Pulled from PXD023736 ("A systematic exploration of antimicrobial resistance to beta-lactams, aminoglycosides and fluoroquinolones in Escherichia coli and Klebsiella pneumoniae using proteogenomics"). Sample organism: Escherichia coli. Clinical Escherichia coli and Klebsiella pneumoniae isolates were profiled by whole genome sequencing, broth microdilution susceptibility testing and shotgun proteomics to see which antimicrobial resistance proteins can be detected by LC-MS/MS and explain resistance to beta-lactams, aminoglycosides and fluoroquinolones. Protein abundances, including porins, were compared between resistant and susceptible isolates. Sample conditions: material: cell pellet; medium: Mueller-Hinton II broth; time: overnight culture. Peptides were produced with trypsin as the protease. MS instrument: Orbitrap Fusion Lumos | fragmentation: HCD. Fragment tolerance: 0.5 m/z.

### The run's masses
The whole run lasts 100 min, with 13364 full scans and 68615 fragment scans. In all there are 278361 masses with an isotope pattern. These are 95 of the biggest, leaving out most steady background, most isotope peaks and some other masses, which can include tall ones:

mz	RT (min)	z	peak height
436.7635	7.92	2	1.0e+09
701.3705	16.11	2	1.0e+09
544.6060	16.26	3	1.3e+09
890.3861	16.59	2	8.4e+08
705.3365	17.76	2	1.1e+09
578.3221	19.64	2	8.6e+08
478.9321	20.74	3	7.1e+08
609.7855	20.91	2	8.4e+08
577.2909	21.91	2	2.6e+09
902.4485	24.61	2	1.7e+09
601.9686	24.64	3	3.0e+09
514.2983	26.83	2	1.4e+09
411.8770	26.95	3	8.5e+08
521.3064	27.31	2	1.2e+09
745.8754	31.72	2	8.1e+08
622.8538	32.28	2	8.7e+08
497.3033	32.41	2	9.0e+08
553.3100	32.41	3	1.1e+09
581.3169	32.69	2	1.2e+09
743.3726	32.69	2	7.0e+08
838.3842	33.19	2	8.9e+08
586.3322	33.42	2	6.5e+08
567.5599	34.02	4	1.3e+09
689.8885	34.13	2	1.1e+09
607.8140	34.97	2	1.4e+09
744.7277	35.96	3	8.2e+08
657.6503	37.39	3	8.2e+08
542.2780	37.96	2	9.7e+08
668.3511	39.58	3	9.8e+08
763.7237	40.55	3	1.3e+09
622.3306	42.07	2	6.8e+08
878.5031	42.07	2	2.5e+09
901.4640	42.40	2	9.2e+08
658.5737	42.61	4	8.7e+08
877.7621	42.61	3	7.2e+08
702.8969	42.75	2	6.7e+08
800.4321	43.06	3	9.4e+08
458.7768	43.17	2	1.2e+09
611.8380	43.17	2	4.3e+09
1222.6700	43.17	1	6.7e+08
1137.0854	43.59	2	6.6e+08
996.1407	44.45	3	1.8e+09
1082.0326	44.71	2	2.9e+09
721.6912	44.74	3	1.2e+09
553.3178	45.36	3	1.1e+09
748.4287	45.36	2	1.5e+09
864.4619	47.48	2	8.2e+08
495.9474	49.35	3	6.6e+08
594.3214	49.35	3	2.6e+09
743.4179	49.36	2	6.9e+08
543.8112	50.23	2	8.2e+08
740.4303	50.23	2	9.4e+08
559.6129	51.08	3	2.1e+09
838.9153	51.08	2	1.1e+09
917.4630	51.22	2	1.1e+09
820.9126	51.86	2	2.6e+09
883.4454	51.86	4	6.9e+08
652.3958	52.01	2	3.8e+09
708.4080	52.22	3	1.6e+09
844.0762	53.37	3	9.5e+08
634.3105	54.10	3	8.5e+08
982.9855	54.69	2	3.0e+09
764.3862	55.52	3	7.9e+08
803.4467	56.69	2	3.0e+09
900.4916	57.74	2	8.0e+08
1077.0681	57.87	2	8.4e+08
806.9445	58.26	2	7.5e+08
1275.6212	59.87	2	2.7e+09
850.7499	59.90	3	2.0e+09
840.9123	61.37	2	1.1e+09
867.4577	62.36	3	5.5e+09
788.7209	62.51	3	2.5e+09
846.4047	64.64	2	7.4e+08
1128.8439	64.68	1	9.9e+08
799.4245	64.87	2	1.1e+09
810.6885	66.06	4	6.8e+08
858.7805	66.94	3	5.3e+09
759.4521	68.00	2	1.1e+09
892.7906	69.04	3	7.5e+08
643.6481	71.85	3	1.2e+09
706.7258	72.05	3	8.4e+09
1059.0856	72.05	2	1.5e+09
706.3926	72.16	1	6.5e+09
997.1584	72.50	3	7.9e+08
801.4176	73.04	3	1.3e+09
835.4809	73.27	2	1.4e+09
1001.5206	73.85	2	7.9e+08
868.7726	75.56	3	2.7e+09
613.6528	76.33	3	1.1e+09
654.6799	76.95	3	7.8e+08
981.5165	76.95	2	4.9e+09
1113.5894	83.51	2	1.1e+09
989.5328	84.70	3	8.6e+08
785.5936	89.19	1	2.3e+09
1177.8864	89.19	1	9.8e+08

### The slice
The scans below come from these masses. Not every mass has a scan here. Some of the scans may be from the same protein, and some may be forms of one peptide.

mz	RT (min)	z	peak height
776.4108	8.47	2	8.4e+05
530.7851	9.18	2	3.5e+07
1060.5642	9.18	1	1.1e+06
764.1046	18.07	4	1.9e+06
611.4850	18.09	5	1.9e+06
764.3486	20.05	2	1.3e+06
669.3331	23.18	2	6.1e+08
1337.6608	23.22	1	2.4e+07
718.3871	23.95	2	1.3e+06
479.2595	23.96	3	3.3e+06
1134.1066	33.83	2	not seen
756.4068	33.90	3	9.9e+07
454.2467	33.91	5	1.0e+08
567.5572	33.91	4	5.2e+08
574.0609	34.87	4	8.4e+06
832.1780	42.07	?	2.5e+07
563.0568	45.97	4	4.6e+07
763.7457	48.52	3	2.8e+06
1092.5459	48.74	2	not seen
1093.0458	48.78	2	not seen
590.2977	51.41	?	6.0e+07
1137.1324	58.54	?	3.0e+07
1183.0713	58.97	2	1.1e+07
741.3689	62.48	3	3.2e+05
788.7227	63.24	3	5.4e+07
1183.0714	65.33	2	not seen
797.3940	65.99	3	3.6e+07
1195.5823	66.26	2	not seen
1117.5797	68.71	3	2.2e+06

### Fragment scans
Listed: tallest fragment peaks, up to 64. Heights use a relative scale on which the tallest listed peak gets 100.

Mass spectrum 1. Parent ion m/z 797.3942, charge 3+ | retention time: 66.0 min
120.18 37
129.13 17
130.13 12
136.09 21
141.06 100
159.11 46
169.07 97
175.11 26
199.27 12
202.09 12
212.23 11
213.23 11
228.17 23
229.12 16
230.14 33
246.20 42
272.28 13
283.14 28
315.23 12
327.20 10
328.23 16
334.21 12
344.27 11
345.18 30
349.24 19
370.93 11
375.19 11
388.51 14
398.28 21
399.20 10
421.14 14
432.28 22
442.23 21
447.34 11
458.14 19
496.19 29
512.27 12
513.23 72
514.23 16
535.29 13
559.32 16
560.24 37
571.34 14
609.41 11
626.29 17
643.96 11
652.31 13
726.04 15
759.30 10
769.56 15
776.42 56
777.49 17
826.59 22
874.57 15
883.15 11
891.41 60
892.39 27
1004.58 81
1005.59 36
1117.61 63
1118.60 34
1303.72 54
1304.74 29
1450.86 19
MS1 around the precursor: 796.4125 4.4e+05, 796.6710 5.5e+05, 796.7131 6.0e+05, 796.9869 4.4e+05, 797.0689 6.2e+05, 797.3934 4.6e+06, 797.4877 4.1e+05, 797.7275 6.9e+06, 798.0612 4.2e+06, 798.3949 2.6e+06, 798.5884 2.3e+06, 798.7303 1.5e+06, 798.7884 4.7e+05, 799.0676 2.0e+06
Best hit: (+26.02)-AANDDLLNSFWLLDSEKGEAR
Match confidence: good, 85%
Also possible: none of these (speculative, 15%)
Ions assigned:
ion	m/z
y(1)	175.11
y(2)	246.20
y(3)	375.19
y(4)	432.28
y(5)	560.24
y(6) 2+	345.18
y(7)	776.42
y(8)	891.41
y(9)	1004.58
y(10)	1117.61
y(10) 2+	559.32
y(11)	1303.72
y(11) 2+	652.31
y(12)	1450.86
y(12) 2+	726.04
y(13) 2+	769.56
y(14) 2+	826.59
y(15) 2+	883.15
b(2)	169.07
b(3)	283.14
b(4)	398.28
b(5)	513.23
b(6)	626.29
y(2)-H2O	228.17
b(5)-NH3	496.19
b(10)-H2O 2+	535.29
a(2)	141.06
imm F	120.18
imm W	159.11
b(5) iso1	514.23
y(7) iso1	777.49
y(8) iso1	892.39
y(9) iso1	1005.59
y(10) iso1	1118.60
y(11) iso1	1304.74

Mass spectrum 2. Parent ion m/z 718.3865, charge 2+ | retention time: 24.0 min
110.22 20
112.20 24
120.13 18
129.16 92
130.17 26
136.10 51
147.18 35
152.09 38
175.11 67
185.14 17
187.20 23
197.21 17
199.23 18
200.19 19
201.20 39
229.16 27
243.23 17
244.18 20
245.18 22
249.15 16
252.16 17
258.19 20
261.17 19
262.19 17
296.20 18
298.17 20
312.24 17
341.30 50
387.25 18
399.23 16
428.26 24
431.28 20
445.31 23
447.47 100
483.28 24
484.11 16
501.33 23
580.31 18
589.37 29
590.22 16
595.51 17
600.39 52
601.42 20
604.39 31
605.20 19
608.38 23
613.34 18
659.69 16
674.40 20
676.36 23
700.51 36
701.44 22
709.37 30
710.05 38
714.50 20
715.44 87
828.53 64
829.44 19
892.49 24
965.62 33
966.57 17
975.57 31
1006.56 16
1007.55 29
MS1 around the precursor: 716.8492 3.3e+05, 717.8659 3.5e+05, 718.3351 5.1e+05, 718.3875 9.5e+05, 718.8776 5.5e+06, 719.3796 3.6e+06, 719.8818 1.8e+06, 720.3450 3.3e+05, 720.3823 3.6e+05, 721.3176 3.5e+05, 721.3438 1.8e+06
Best hit: VEGGQHLN(+0.98)VNVLR
Match confidence: good, 90%
Ions assigned:
ion	m/z
y(1)	175.11
y(3)	387.25
y(4)	501.33
y(5)	600.39
y(6)	715.44
y(7)	828.53
y(8)	965.62
y(11) 2+	604.39
b(2)	229.16
b(6)	608.38
a(2)	201.20
a(3)	258.19
a(6)	580.31
y(8) 2+ or y(4)-H2O	483.28
p-H2O 2+	709.37
imm H	110.22
y(5) iso1	601.42
y(7) iso1	829.44
y(8) iso1	966.57

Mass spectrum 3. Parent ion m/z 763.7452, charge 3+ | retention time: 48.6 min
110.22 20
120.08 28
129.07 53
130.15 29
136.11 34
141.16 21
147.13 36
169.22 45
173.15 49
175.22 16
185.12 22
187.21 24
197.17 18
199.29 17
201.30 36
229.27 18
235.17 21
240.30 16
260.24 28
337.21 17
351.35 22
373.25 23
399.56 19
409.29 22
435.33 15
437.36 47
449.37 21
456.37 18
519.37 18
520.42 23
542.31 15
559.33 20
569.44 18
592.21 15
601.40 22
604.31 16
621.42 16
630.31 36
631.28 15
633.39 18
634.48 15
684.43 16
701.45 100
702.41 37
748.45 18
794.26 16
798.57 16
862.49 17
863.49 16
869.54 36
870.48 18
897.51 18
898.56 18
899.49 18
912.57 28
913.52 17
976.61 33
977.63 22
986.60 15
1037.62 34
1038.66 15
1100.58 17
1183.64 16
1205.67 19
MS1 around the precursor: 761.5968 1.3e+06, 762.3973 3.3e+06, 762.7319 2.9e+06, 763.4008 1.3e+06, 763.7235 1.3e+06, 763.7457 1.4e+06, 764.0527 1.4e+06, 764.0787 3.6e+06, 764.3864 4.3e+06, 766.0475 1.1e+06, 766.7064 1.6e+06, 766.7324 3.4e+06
Best hit: NVTFTYPGR(+0.98)DVPALRNINLK
Match confidence: tentative, 40%
Also possible: N(+0.98)VTFTYPGRDVPALRNINLK (speculative, 25%); NVTFTYPGRDVPALRNINLK selected as M+1 (speculative, 15%); none of these (speculative, 20%)
Ions assigned for the leading candidate:
ion	m/z
y(1)	147.13
y(2)	260.24
y(5)	601.40
y(10) 2+	569.44
b(9)	1037.62
b(9) 2+	519.37
y(1)-H2O	129.07
b(2)-NH3	197.17
b(8)-H2O	862.49
b(13)-H2O 2+	701.45
imm F	120.08
imm Y	136.11

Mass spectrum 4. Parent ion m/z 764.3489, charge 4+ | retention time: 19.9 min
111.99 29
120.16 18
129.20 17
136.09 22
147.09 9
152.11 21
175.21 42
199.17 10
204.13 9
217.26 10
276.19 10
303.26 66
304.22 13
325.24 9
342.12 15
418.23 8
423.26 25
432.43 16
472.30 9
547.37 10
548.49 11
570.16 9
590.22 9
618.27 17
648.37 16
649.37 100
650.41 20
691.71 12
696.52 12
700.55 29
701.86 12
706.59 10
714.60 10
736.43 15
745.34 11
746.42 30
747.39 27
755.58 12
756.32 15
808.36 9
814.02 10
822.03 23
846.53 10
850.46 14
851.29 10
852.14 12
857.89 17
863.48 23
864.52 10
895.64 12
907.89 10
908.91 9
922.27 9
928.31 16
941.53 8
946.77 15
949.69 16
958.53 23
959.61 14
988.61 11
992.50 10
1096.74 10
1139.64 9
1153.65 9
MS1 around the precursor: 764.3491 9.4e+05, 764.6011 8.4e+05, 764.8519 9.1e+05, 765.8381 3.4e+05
Best hit: TN(+0.98)GPLNEQLHERHDASDFETNTEDKR
Match confidence: good, 95%
Ions assigned:
ion	m/z
y(1)	175.21
y(2)	303.26
y(3)	418.23
y(4)	547.37
y(5)	648.37
y(7)	863.48
y(7) 2+	432.43
y(8)	992.50
y(9)	1139.64
y(22) 3+	895.64
b(2)	217.26
b(14) 2+	822.03
b(17) 2+	958.53
b(19) 2+	1096.74
y(6)-NH3	745.34
b(2)-H2O	199.17
b(17)-H2O 2+	949.69
b(13)-H2O 2+ or y(13)-H2O 2+	755.58
b(15) 2+ or y(21) 3+	857.89
imm F	120.16
y(7) iso1	864.52

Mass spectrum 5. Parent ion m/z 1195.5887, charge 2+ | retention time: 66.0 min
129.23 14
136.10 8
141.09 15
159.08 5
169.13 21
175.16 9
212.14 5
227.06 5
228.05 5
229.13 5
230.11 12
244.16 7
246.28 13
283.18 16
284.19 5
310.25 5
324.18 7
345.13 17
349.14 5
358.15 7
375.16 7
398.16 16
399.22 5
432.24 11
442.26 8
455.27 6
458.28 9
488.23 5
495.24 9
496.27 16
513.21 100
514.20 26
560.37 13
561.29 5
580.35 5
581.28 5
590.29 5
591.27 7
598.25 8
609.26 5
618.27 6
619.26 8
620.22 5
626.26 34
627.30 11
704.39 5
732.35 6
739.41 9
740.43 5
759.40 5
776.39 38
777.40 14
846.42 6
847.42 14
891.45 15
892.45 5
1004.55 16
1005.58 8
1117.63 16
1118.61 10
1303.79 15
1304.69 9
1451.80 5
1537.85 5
Same neutral mass as scan 1, at another charge and at about the same time. Recurring here: scan 1's y(3), y(4), y(5), y(7), y(8), y(9), y(10) and y(11).
Best hit: (+26.02)-AANDDLLNSFWLLDSEKGEAR
Match confidence: good, 90%
Ions assigned:
ion	m/z
y(1)	175.16
y(2)	246.28
y(3)	375.16
y(4)	432.24
y(5)	560.37
y(7)	776.39
y(8)	891.45
y(9)	1004.55
y(10)	1117.63
y(11)	1303.79
y(13)	1537.85
b(2)	169.13
b(3)	283.18
b(4)	398.16
b(5)	513.21
b(6)	626.26
b(7)	739.41
y(3)-NH3	358.15
y(7)-NH3	759.40
b(5)-H2O	495.24
b(5)-NH3	496.27
b(6)-NH3	609.26
a(2)	141.09
a(6)	598.25
imm W	159.08
b(4) iso1	399.22
b(5) iso1	514.20
y(5) iso1	561.29
b(6) iso1	627.30
b(7) iso1	740.43
y(7) iso1	777.40
y(8) iso1	892.45
y(9) iso1	1005.58
y(10) iso1	1118.61
y(11) iso1	1304.69

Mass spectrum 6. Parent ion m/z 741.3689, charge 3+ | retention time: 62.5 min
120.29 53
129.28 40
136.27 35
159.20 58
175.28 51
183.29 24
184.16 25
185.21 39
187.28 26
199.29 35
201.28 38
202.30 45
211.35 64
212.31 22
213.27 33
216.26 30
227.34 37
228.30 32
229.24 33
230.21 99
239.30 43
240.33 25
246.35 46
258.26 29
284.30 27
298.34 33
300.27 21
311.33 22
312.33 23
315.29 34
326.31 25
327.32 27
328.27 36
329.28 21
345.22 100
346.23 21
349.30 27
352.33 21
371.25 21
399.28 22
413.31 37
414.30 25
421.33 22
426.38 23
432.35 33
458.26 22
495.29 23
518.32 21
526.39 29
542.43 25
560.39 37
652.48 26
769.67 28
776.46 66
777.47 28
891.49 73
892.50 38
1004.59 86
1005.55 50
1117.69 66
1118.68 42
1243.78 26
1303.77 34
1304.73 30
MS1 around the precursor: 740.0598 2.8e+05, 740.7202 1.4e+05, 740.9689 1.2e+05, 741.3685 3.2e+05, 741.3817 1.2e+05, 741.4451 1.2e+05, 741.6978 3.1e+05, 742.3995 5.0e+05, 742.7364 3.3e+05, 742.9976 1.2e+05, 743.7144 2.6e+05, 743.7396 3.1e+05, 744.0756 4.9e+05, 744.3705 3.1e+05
Relative to scan 1, the neutral mass is about 168.08 Da lighter. Recurring here: that scan's y(5), y(7), y(8), y(9), y(10), y(11), y(11) 2+ and y(13) 2+. Moved by the same mass: that scan's b(4) to 230.21 (b(2) here), b(5) to 345.22 (b(3) here), b(6) to 458.26 (b(4) here).
Best hit: NDDLLNSFWLLDSEKGEAR
Match confidence: good, 90%
Ions assigned:
ion	m/z
y(1)	175.28
y(2)	246.35
y(4)	432.35
y(5)	560.39
y(7)	776.46
y(8)	891.49
y(9)	1004.59
y(10)	1117.69
y(11)	1303.77
y(11) 2+	652.48
y(13) 2+	769.67
b(2)	230.21
b(3)	345.22
b(4)	458.26
y(5)-H2O	542.43
a(2)	202.30
imm F	120.29
imm W	159.20
y(7) iso1	777.47
y(8) iso1	892.50
y(9) iso1	1005.55
y(10) iso1	1118.68
y(11) iso1	1304.73

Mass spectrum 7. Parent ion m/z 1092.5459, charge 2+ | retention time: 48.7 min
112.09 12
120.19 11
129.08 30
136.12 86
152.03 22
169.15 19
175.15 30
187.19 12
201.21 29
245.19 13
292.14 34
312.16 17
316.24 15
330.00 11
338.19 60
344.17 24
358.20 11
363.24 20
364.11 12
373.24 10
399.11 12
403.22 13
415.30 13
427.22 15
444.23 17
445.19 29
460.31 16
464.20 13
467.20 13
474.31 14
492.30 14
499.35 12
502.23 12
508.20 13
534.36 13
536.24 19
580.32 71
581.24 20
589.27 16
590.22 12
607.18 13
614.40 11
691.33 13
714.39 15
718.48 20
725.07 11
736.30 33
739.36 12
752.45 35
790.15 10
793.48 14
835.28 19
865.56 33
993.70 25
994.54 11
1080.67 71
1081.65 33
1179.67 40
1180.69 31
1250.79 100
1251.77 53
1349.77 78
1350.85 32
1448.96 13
Best hit: AGYAEDEVVAVSKLGDIEYR
Match confidence: firm, 99%
Ions assigned:
ion	m/z
y(1)	175.15
y(2)	338.19
y(3)	467.20
y(4)	580.32
y(6)	752.45
y(7)	865.56
y(8)	993.70
y(9)	1080.67
y(10)	1179.67
y(11)	1250.79
y(12)	1349.77
y(13)	1448.96
y(13) 2+	725.07
b(2)	129.08
b(3)	292.14
b(4)	363.24
b(5)	492.30
b(6)	607.18
b(7)	736.30
b(8)	835.28
b(2)-NH3	112.09
b(5)-H2O	474.31
b(6)-H2O	589.27
a(5)	464.20
imm Y	136.12
y(4) iso1	581.24
y(8) iso1	994.54
y(9) iso1	1081.65
y(10) iso1	1180.69
y(11) iso1	1251.77
y(12) iso1	1350.85

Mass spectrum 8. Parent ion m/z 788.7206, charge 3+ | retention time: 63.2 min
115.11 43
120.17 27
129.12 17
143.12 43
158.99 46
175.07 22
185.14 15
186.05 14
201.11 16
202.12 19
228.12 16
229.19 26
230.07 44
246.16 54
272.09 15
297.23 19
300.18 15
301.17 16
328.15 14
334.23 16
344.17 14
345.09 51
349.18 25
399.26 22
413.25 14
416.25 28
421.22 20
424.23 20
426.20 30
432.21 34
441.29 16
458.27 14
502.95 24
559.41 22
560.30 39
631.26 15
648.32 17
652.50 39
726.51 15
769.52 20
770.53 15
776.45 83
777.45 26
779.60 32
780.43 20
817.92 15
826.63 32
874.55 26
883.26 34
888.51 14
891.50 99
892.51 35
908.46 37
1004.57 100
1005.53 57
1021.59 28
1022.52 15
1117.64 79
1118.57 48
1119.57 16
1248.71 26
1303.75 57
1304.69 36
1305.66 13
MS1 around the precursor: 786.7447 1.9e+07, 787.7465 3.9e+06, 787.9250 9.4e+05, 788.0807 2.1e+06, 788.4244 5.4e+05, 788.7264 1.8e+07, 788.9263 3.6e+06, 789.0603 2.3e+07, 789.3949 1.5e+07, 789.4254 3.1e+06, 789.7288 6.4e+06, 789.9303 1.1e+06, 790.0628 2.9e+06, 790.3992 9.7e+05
Compared with scan 1, the neutral mass is about 26.02 Da lighter. Recurring here: scan 1's y(9), y(10), y(10) 2+, y(11), y(11) 2+, y(13) 2+, y(14) 2+ and y(15) 2+. Shifted by that mass: that scan's b(2) to 143.12.
Best hit: AANDDLLNSFWLLDSEKGEAR
Match confidence: firm, 99%
Ions assigned:
ion	m/z
y(1)	175.07
y(2)	246.16
y(4)	432.21
y(5)	560.30
y(7)	776.45
y(8)	891.50
y(9)	1004.57
y(9) 2+	502.95
y(10)	1117.64
y(10) 2+	559.41
y(11)	1303.75
y(11) 2+	652.50
y(13) 2+	769.52
y(14) 2+	826.63
y(15) 2+	883.26
b(2)	143.12
b(3) 2+	129.12
y(2)-H2O	228.12
a(2)	115.11
a(4)	344.17
a(3) or y(2)-NH3	229.19
imm F	120.17
imm W	158.99
y(7) iso1	777.45
y(8) iso1	892.51
y(9) iso1	1005.53
y(10) iso1	1118.57
y(11) iso1	1304.69

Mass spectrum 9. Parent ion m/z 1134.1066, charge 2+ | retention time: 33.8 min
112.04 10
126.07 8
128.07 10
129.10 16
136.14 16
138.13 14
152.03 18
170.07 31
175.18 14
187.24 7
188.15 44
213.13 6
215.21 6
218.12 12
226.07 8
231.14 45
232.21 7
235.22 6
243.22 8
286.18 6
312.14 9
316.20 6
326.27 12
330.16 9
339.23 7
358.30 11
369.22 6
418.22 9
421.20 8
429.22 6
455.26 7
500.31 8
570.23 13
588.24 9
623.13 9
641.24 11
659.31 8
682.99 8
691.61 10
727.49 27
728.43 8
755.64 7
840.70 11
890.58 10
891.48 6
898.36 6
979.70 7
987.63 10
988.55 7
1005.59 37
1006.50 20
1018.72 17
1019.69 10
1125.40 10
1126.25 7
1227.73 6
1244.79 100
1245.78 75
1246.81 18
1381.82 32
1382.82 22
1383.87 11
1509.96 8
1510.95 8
Best hit: ETLEDAVKHPEKYPQLTIR
Match confidence: firm, 99%
Ions assigned:
ion	m/z
y(1)	175.18
y(6)	727.49
y(7)	890.58
y(8)	1018.72
y(10)	1244.79
y(10) 2+	623.13
y(11)	1381.82
y(11) 2+	691.61
y(12)	1509.96
y(12) 2+	755.64
y(14) 2+	840.70
b(2)	231.14
b(5)	588.24
b(6)	659.31
y(10)-NH3	1227.73
b(2)-H2O	213.13
b(3)-H2O	326.27
b(4)-H2O	455.26
b(5)-H2O	570.23
b(6)-H2O	641.24
b(9)-H2O	1005.59
a(3)	316.20
p-H2O 2+	1125.40
imm Y	136.14
y(6) iso1	728.43
y(7) iso1	891.48
y(8) iso1	1019.69
y(10) iso1	1245.78
y(11) iso1	1382.82
y(12) iso1	1510.95

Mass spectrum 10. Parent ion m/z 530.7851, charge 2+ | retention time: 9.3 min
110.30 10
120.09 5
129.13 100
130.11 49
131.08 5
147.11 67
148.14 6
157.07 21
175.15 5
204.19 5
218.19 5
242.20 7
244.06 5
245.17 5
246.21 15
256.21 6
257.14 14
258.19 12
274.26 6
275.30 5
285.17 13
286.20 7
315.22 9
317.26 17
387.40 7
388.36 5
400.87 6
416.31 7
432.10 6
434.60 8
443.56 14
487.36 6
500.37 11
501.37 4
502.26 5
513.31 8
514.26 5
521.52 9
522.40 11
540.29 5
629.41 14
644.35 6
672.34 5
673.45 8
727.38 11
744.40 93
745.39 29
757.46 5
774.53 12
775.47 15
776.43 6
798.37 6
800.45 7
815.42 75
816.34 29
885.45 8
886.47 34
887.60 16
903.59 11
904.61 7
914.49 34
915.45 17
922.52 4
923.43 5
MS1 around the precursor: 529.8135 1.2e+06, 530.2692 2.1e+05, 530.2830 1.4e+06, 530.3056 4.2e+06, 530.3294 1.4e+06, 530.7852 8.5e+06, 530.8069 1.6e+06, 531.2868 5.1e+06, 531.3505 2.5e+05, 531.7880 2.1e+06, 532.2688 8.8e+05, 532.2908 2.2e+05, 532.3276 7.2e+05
Best hit: RETLEDAVK
Match confidence: firm, 99%
Ions assigned:
ion	m/z
y(1)	147.11
y(2)	246.21
y(3)	317.26
y(7)	775.47
b(2)	286.20
b(4)	500.37
b(5)	629.41
b(5) 2+	315.22
b(6)	744.40
b(7)	815.42
b(8)	914.49
y(7)-H2O	757.46
b(6)-NH3	727.38
b(7)-NH3	798.37
a(1)	129.13
a(8) or y(8)-H2O	886.47
b(4) iso1	501.37
b(6) iso1	745.39
y(7) iso1	776.43
b(7) iso1	816.34
b(8) iso1	915.45

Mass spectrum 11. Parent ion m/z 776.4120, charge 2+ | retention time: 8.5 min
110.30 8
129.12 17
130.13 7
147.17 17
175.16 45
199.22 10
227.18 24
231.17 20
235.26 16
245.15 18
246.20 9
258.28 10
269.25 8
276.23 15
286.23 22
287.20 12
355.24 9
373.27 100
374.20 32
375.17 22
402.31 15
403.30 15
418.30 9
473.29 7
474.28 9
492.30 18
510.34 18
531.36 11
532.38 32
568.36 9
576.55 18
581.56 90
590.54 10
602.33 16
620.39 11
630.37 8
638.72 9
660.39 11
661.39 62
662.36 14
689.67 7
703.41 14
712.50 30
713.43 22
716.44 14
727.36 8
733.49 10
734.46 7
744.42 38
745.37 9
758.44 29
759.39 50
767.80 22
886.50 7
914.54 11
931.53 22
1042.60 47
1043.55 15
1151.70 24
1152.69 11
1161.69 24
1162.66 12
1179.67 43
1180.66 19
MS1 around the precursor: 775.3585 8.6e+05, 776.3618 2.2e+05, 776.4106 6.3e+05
Compared with scan 10, this peptide measures about 491.25 Da heavier. The peaks in common include that scan's b(2), b(6), b(8) and y(1).
Best hit: RETLEDAVKHPEK
Match confidence: firm, 99%
Ions assigned:
ion	m/z
y(1)	147.17
y(2)	276.23
y(3)	373.27
y(4)	510.34
b(2)	286.23
b(6)	744.42
b(8)	914.54
b(9)	1042.60
b(10)	1179.67
b(10) 2+	590.54
b(12) 2+	703.41
y(3)-H2O	355.24
y(4)-H2O	492.30
y(5)-H2O	620.39
y(12)-H2O 2+	689.67
b(2)-NH3	269.25
b(6)-NH3	727.36
b(10)-H2O	1161.69
a(6)	716.44
a(8)	886.50
a(10)	1151.70
a(1) or y(1)-H2O	129.12
a(2) or y(2)-H2O	258.28
y(3) iso1	374.20
b(6) iso1	745.37
b(9) iso1	1043.55
b(10) iso1	1180.66

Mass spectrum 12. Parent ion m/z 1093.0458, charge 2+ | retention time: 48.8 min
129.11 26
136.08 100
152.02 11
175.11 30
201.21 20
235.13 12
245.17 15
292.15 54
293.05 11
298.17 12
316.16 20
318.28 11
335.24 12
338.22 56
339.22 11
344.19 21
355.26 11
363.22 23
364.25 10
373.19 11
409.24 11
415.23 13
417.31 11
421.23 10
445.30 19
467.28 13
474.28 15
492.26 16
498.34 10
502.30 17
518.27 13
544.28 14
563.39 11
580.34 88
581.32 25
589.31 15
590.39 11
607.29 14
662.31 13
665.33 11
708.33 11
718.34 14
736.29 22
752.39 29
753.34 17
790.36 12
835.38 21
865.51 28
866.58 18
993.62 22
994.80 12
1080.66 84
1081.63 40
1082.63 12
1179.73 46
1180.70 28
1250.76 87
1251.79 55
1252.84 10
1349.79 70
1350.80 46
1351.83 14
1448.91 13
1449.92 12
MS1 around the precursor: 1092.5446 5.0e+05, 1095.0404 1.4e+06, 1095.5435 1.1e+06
Best hit: AGYAEDEVVAVSKLGDIEYR selected as M+1
Match confidence: firm, 99%
Ions assigned:
ion	m/z
y(1)	175.11
y(2)	338.22
y(3)	467.28
y(4)	580.34
y(6)	752.39
y(7)	865.51
y(8)	993.62
y(9)	1080.66
y(10)	1179.73
y(11)	1250.76
y(12)	1349.79
y(13)	1448.91
b(2)	129.11
b(3)	292.15
b(4)	363.22
b(5)	492.26
b(6)	607.29
b(7)	736.29
b(8)	835.38
y(4)-NH3	563.39
b(5)-H2O	474.28
b(6)-H2O	589.31
b(7)-H2O	718.34
a(4)	335.24
a(7)	708.33
imm Y	136.08
y(4) iso1	581.32
y(6) iso1	753.34
y(7) iso1	866.58
y(8) iso1	994.80
y(9) iso1	1081.63
y(10) iso1	1180.70
y(11) iso1	1251.79
y(12) iso1	1350.80
y(13) iso1	1449.92

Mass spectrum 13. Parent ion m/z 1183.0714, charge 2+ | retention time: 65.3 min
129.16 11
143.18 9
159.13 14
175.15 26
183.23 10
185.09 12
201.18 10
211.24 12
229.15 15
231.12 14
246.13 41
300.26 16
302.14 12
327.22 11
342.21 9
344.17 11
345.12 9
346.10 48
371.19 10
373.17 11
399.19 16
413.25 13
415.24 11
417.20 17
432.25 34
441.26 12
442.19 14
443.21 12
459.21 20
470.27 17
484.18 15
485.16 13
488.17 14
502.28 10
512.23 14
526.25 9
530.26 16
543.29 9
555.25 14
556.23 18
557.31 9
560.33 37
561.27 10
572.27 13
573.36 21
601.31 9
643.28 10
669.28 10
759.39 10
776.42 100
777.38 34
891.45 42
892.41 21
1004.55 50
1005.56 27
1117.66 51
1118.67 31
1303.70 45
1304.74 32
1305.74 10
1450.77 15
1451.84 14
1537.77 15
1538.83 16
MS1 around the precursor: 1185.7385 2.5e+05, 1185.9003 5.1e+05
Against scan 8, the neutral mass is about 0.99 Da heavier. The peaks in common include scan 8's y(2), y(4), y(5), y(7), y(8), y(9), y(10) and y(11).
Best hit: AAN(+0.98)DDLLNSFWLLDSEKGEAR
Match confidence: good, 95%
Ions assigned:
ion	m/z
y(1)	175.15
y(2)	246.13
y(4)	432.25
y(5)	560.33
y(7)	776.42
y(8)	891.45
y(9)	1004.55
y(10)	1117.66
y(11)	1303.70
y(12)	1450.77
y(13)	1537.77
b(2)	143.18
b(4)	373.17
b(5)	488.17
b(6)	601.31
y(2)-NH3	229.15
y(4)-NH3	415.24
y(5)-NH3	543.29
y(7)-NH3	759.39
b(5)-H2O	470.27
a(6)	573.36
imm W	159.13
y(5) iso1	561.27
y(7) iso1	777.38
y(8) iso1	892.41
y(9) iso1	1005.56
y(10) iso1	1118.67
y(11) iso1	1304.74
y(12) iso1	1451.84
y(13) iso1	1538.83

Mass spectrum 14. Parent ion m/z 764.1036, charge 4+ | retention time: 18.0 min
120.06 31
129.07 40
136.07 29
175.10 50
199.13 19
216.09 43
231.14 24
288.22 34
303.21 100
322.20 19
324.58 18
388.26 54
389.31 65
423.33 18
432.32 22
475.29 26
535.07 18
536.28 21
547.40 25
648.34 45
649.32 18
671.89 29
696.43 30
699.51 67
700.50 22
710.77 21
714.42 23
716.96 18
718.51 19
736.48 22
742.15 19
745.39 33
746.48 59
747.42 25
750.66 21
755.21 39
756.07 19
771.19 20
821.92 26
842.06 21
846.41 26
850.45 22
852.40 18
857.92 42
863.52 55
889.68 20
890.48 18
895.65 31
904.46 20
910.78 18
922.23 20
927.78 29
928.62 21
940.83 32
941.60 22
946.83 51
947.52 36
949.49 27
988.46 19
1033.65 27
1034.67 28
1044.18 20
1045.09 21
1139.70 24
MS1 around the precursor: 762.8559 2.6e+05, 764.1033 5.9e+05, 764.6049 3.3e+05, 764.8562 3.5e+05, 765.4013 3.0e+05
Compared with scan 4, this peptide measures about 0.98 Da lighter. Recurring here: scan 4's y(1), y(2), y(4), y(5), y(7), y(7) 2+ and y(22) 3+.
Best hit: TNGPLNEQLHERHDASDFETNTEDKR
Match confidence: good, 90%
Ions assigned:
ion	m/z
y(1)	175.10
y(2)	303.21
y(4)	547.40
y(5)	648.34
y(7)	863.52
y(7) 2+	432.32
y(15) 2+	910.78
y(17) 2+	1044.18
y(17) 3+	696.43
y(21) 3+	857.92
y(22) 3+	895.65
y(23) 3+	927.78
y(24) 3+	946.83
b(2)	216.09
y(6)-NH3	745.39
y(7)-NH3	846.41
b(2)-NH3	199.13
imm F	120.06
y(5) iso1	649.32

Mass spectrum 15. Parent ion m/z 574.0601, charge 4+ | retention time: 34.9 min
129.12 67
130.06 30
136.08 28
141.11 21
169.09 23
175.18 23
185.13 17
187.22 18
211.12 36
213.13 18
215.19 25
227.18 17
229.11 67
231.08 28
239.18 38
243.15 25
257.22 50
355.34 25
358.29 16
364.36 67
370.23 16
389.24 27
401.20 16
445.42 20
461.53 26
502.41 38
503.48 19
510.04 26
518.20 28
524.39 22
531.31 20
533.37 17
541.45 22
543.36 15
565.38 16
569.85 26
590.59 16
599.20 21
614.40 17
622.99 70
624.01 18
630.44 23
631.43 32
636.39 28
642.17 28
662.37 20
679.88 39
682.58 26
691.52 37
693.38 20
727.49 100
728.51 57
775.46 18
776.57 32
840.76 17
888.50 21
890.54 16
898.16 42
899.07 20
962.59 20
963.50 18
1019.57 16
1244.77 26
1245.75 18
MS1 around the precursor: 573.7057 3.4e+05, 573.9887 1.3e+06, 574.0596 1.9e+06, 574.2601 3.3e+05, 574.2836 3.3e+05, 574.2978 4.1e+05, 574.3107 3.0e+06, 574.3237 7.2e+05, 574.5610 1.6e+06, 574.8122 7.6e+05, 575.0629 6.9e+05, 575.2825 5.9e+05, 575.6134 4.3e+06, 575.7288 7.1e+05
Compared with scan 9, this peptide measures about 26.01 Da heavier. Shared peaks include scan 9's y(1), y(6), y(7), y(10), y(10) 2+, y(11) 2+ and y(14) 2+. Shifted by that mass: scan 9's b(2) to 257.22.
Best hit: (+26.02)-ETLEDAVKHPEKYPQLTIR
Match confidence: fair, 80%
Also possible: none of these (speculative, 20%)
Ions assigned:
ion	m/z
y(1)	175.18
y(3)	389.24
y(4)	502.41
y(5)	630.44
y(6)	727.49
y(6) 2+	364.36
y(7)	890.54
y(8) 2+	510.04
y(10)	1244.77
y(10) 2+	622.99
y(11) 2+	691.52
y(11) 3+	461.53
y(14) 2+	840.76
y(15) 2+	898.16
y(15) 3+	599.20
y(16) 2+	962.59
y(16) 3+	642.17
y(17) 3+	679.88
b(2)	257.22
b(2) 2+	129.12
b(3)	370.23
y(11)-H2O 2+	682.58
b(2)-H2O	239.18
b(12)-H2O 2+	693.38
a(2)	229.11
p-H2O 4+	569.85
imm Y	136.08
y(6) iso1	728.51
y(10) iso1	1245.75

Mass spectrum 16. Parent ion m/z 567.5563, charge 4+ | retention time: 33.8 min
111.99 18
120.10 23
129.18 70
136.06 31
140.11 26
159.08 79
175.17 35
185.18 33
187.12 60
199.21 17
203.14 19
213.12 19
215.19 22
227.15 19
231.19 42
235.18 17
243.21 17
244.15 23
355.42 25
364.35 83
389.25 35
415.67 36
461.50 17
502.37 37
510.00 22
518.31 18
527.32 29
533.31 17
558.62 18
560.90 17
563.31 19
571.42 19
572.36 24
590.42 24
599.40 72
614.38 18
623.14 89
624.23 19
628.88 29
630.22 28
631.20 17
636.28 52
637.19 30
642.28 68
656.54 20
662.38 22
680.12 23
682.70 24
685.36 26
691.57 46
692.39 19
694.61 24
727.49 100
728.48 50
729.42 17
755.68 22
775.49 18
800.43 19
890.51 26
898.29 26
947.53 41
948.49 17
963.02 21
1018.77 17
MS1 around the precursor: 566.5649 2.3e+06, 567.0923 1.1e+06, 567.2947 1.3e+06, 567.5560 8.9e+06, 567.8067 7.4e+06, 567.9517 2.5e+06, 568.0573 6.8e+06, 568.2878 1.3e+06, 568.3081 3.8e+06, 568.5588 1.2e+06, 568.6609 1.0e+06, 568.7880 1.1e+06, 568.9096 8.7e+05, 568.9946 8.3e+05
The same neutral mass as scan 9, at another charge and at about the same time. Recurring here: scan 9's b(2), y(1), y(6), y(7), y(8), y(10) 2+, y(11) 2+ and y(12) 2+.
Best hit: ETLEDAVKHPEKYPQLTIR
Match confidence: firm, 99%
Ions assigned:
ion	m/z
y(1)	175.17
y(3)	389.25
y(4)	502.37
y(6)	727.49
y(6) 2+	364.35
y(7)	890.51
y(8)	1018.77
y(8) 2+	510.00
y(10) 2+	623.14
y(10) 3+	415.67
y(11) 2+	691.57
y(12) 2+	755.68
y(15) 2+	898.29
y(15) 3+	599.40
y(16) 3+	642.28
b(2)	231.19
b(2)-H2O	213.12
a(2)	203.14
b(10) 2+ or y(14) 3+	560.90
p-H2O 4+	563.31
imm Y	136.06
y(6) iso1	728.48

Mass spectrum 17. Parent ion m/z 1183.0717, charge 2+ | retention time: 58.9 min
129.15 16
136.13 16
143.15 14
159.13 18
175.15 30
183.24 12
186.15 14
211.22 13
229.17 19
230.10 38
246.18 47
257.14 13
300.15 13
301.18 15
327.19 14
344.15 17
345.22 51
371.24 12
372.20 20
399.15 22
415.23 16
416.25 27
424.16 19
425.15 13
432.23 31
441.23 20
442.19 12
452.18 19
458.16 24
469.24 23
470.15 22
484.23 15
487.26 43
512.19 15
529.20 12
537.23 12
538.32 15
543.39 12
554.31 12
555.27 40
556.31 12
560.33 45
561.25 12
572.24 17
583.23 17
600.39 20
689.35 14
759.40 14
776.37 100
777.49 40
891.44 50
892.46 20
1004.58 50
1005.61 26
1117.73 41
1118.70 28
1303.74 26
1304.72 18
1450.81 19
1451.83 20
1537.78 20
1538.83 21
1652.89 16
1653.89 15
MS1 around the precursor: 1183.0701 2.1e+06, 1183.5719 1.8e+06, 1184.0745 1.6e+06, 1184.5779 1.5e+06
Same precursor as scan 13, but 6 min earlier. A modification may sit on another residue here, which would move the fragments between the two sites. Shared peaks include that scan's y(5), y(7), y(8), y(9), y(10), y(11), y(12) and y(13).
Best hit: AANDDLLN(+0.98)SFWLLDSEKGEAR
Match confidence: good, 90%
Ions assigned:
ion	m/z
y(1)	175.15
y(2)	246.18
y(4)	432.23
y(5)	560.33
y(6)	689.35
y(7)	776.37
y(8)	891.44
y(9)	1004.58
y(10)	1117.73
y(11)	1303.74
y(12)	1450.81
y(13)	1537.78
y(14)	1652.89
b(2)	143.15
b(3)	257.14
b(4)	372.20
b(5)	487.26
b(6)	600.39
y(4)-NH3	415.23
y(5)-NH3	543.39
y(7)-NH3	759.40
b(5)-H2O	469.24
b(6)-NH3	583.23
a(4)	344.15
a(6)	572.24
a(3) or y(2)-NH3	229.17
imm W	159.13
y(5) iso1	561.25
y(7) iso1	777.49
y(8) iso1	892.46
y(9) iso1	1005.61
y(10) iso1	1118.70
y(11) iso1	1304.72
y(12) iso1	1451.83
y(13) iso1	1538.83
y(14) iso1	1653.89

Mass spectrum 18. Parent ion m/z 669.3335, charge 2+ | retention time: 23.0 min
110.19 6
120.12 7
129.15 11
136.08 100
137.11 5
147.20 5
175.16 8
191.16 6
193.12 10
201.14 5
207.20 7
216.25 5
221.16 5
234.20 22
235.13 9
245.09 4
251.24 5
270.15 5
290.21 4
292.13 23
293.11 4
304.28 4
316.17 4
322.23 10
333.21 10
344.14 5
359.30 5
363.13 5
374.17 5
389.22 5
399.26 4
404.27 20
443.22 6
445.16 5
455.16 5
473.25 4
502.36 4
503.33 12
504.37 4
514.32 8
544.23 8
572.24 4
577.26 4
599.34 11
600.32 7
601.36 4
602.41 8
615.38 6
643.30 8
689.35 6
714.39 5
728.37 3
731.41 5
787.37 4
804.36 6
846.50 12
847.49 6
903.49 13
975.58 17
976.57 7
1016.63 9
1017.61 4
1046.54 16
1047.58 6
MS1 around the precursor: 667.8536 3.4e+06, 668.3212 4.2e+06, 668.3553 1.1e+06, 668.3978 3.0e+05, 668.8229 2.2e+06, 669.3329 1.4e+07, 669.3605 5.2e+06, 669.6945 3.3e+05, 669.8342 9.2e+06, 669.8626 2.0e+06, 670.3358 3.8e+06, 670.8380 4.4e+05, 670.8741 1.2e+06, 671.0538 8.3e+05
Relative to scan 7, the neutral mass is about 846.42 Da lighter. The peaks in common include scan 7's b(3) and b(4). Moved by the same mass: scan 7's y(8) to 147.20 (y(1) here), y(9) to 234.20 (y(2) here), y(10) to 333.21 (y(3) here), y(11) to 404.27 (y(4) here), y(12) to 503.33 (y(5) here).
Best hit: AGYAEDEVVAVSK
Match confidence: firm, 99%
Ions assigned:
ion	m/z
y(1)	147.20
y(2)	234.20
y(3)	333.21
y(4)	404.27
y(5)	503.33
y(6)	602.41
y(7)	731.41
y(8)	846.50
y(9)	975.58
y(10)	1046.54
b(3)	292.13
b(4)	363.13
y(2)-H2O	216.25
y(3)-NH3	316.17
y(7)-NH3	714.39
b(2) or y(1)-H2O	129.15
imm Y	136.08
y(5) iso1	504.37
y(8) iso1	847.49
y(9) iso1	976.57
y(10) iso1	1047.58

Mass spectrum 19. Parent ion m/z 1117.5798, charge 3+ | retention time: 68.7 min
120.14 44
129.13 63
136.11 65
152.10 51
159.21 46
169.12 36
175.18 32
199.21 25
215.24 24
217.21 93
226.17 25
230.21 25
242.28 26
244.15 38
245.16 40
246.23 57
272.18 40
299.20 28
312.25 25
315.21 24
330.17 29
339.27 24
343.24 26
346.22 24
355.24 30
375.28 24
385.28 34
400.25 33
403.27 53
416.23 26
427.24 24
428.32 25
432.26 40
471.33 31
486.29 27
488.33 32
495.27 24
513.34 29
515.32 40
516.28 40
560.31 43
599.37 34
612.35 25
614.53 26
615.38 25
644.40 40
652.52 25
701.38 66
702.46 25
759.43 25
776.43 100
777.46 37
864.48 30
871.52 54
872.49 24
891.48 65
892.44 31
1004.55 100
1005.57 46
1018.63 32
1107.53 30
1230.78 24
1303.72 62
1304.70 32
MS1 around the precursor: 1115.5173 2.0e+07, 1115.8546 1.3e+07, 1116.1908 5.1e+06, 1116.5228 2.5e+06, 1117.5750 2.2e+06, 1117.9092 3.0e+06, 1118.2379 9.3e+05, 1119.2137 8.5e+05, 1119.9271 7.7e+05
Best hit: MITGIQITKAANDDLLNSFWLLDSEKGEAR selected as M+1
Match confidence: good, 85%
Also possible: none of these (speculative, 15%)
Ions assigned:
ion	m/z
y(1)	175.18
y(2)	246.23
y(3)	375.28
y(4)	432.26
y(5)	560.31
y(7)	776.43
y(8)	891.48
y(9)	1004.55
y(11)	1303.72
y(11) 2+	652.52
b(2)	245.16
b(3)	346.22
b(4)	403.27
b(6)	644.40
b(4)-H2O	385.28
a(2)	217.21
imm F	120.14
imm W	159.21
y(7) iso1	777.46
y(8) iso1	892.44
y(9) iso1	1005.57
y(11) iso1	1304.70

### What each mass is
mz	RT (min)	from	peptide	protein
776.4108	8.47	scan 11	RETLEDAVKHPEK	grcA
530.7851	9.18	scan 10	RETLEDAVK	grcA
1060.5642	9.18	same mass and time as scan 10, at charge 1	RETLEDAVK	grcA
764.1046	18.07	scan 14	TNGPLNEQLHERHDASDFETNTEDKR	yghU
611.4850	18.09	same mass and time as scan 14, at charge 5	TNGPLNEQLHERHDASDFETNTEDKR	yghU
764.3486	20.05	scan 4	TN(+0.98)GPLNEQLHERHDASDFETNTEDKR	yghU
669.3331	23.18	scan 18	AGYAEDEVVAVSK	grcA
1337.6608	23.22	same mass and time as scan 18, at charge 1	AGYAEDEVVAVSK	grcA
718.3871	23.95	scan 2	VEGGQHLN(+0.98)VNVLR	grcA
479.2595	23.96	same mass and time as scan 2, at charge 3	VEGGQHLN(+0.98)VNVLR	grcA
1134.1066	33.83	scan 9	ETLEDAVKHPEKYPQLTIR	grcA
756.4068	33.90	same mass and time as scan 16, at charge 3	ETLEDAVKHPEKYPQLTIR	grcA
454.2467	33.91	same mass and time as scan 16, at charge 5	ETLEDAVKHPEKYPQLTIR	grcA
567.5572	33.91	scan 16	ETLEDAVKHPEKYPQLTIR	grcA
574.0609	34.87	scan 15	(+26.02)-ETLEDAVKHPEKYPQLTIR (uncertain)	grcA, if the peptide is right
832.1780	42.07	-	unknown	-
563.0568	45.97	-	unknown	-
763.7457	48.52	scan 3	NVTFTYPGR(+0.98)DVPALRNINLK (modification uncertain)	msbA
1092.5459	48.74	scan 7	AGYAEDEVVAVSKLGDIEYR	grcA
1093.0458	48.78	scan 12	AGYAEDEVVAVSKLGDIEYR selected as M+1	grcA
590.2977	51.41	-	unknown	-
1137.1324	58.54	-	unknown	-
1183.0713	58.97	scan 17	AANDDLLN(+0.98)SFWLLDSEKGEAR	grcA
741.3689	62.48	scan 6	NDDLLNSFWLLDSEKGEAR	grcA
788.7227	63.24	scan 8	AANDDLLNSFWLLDSEKGEAR	grcA
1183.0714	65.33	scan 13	AAN(+0.98)DDLLNSFWLLDSEKGEAR	grcA
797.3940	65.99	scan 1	(+26.02)-AANDDLLNSFWLLDSEKGEAR	grcA
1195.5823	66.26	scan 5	(+26.02)-AANDDLLNSFWLLDSEKGEAR	grcA
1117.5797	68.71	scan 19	MITGIQITKAANDDLLNSFWLLDSEKGEAR selected as M+1	grcA

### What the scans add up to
- Scans 1, 2, 5, 6, 7, 8, 9, 10, 11, 12, 13, 16, 17, 18 and 19: 9 peptides of Autonomous glycyl radical cofactor (grcA, P68067). These scans cover residues 1-30, 36-55 and 67-99 of its 127 residues. Scan 15 may belong here too.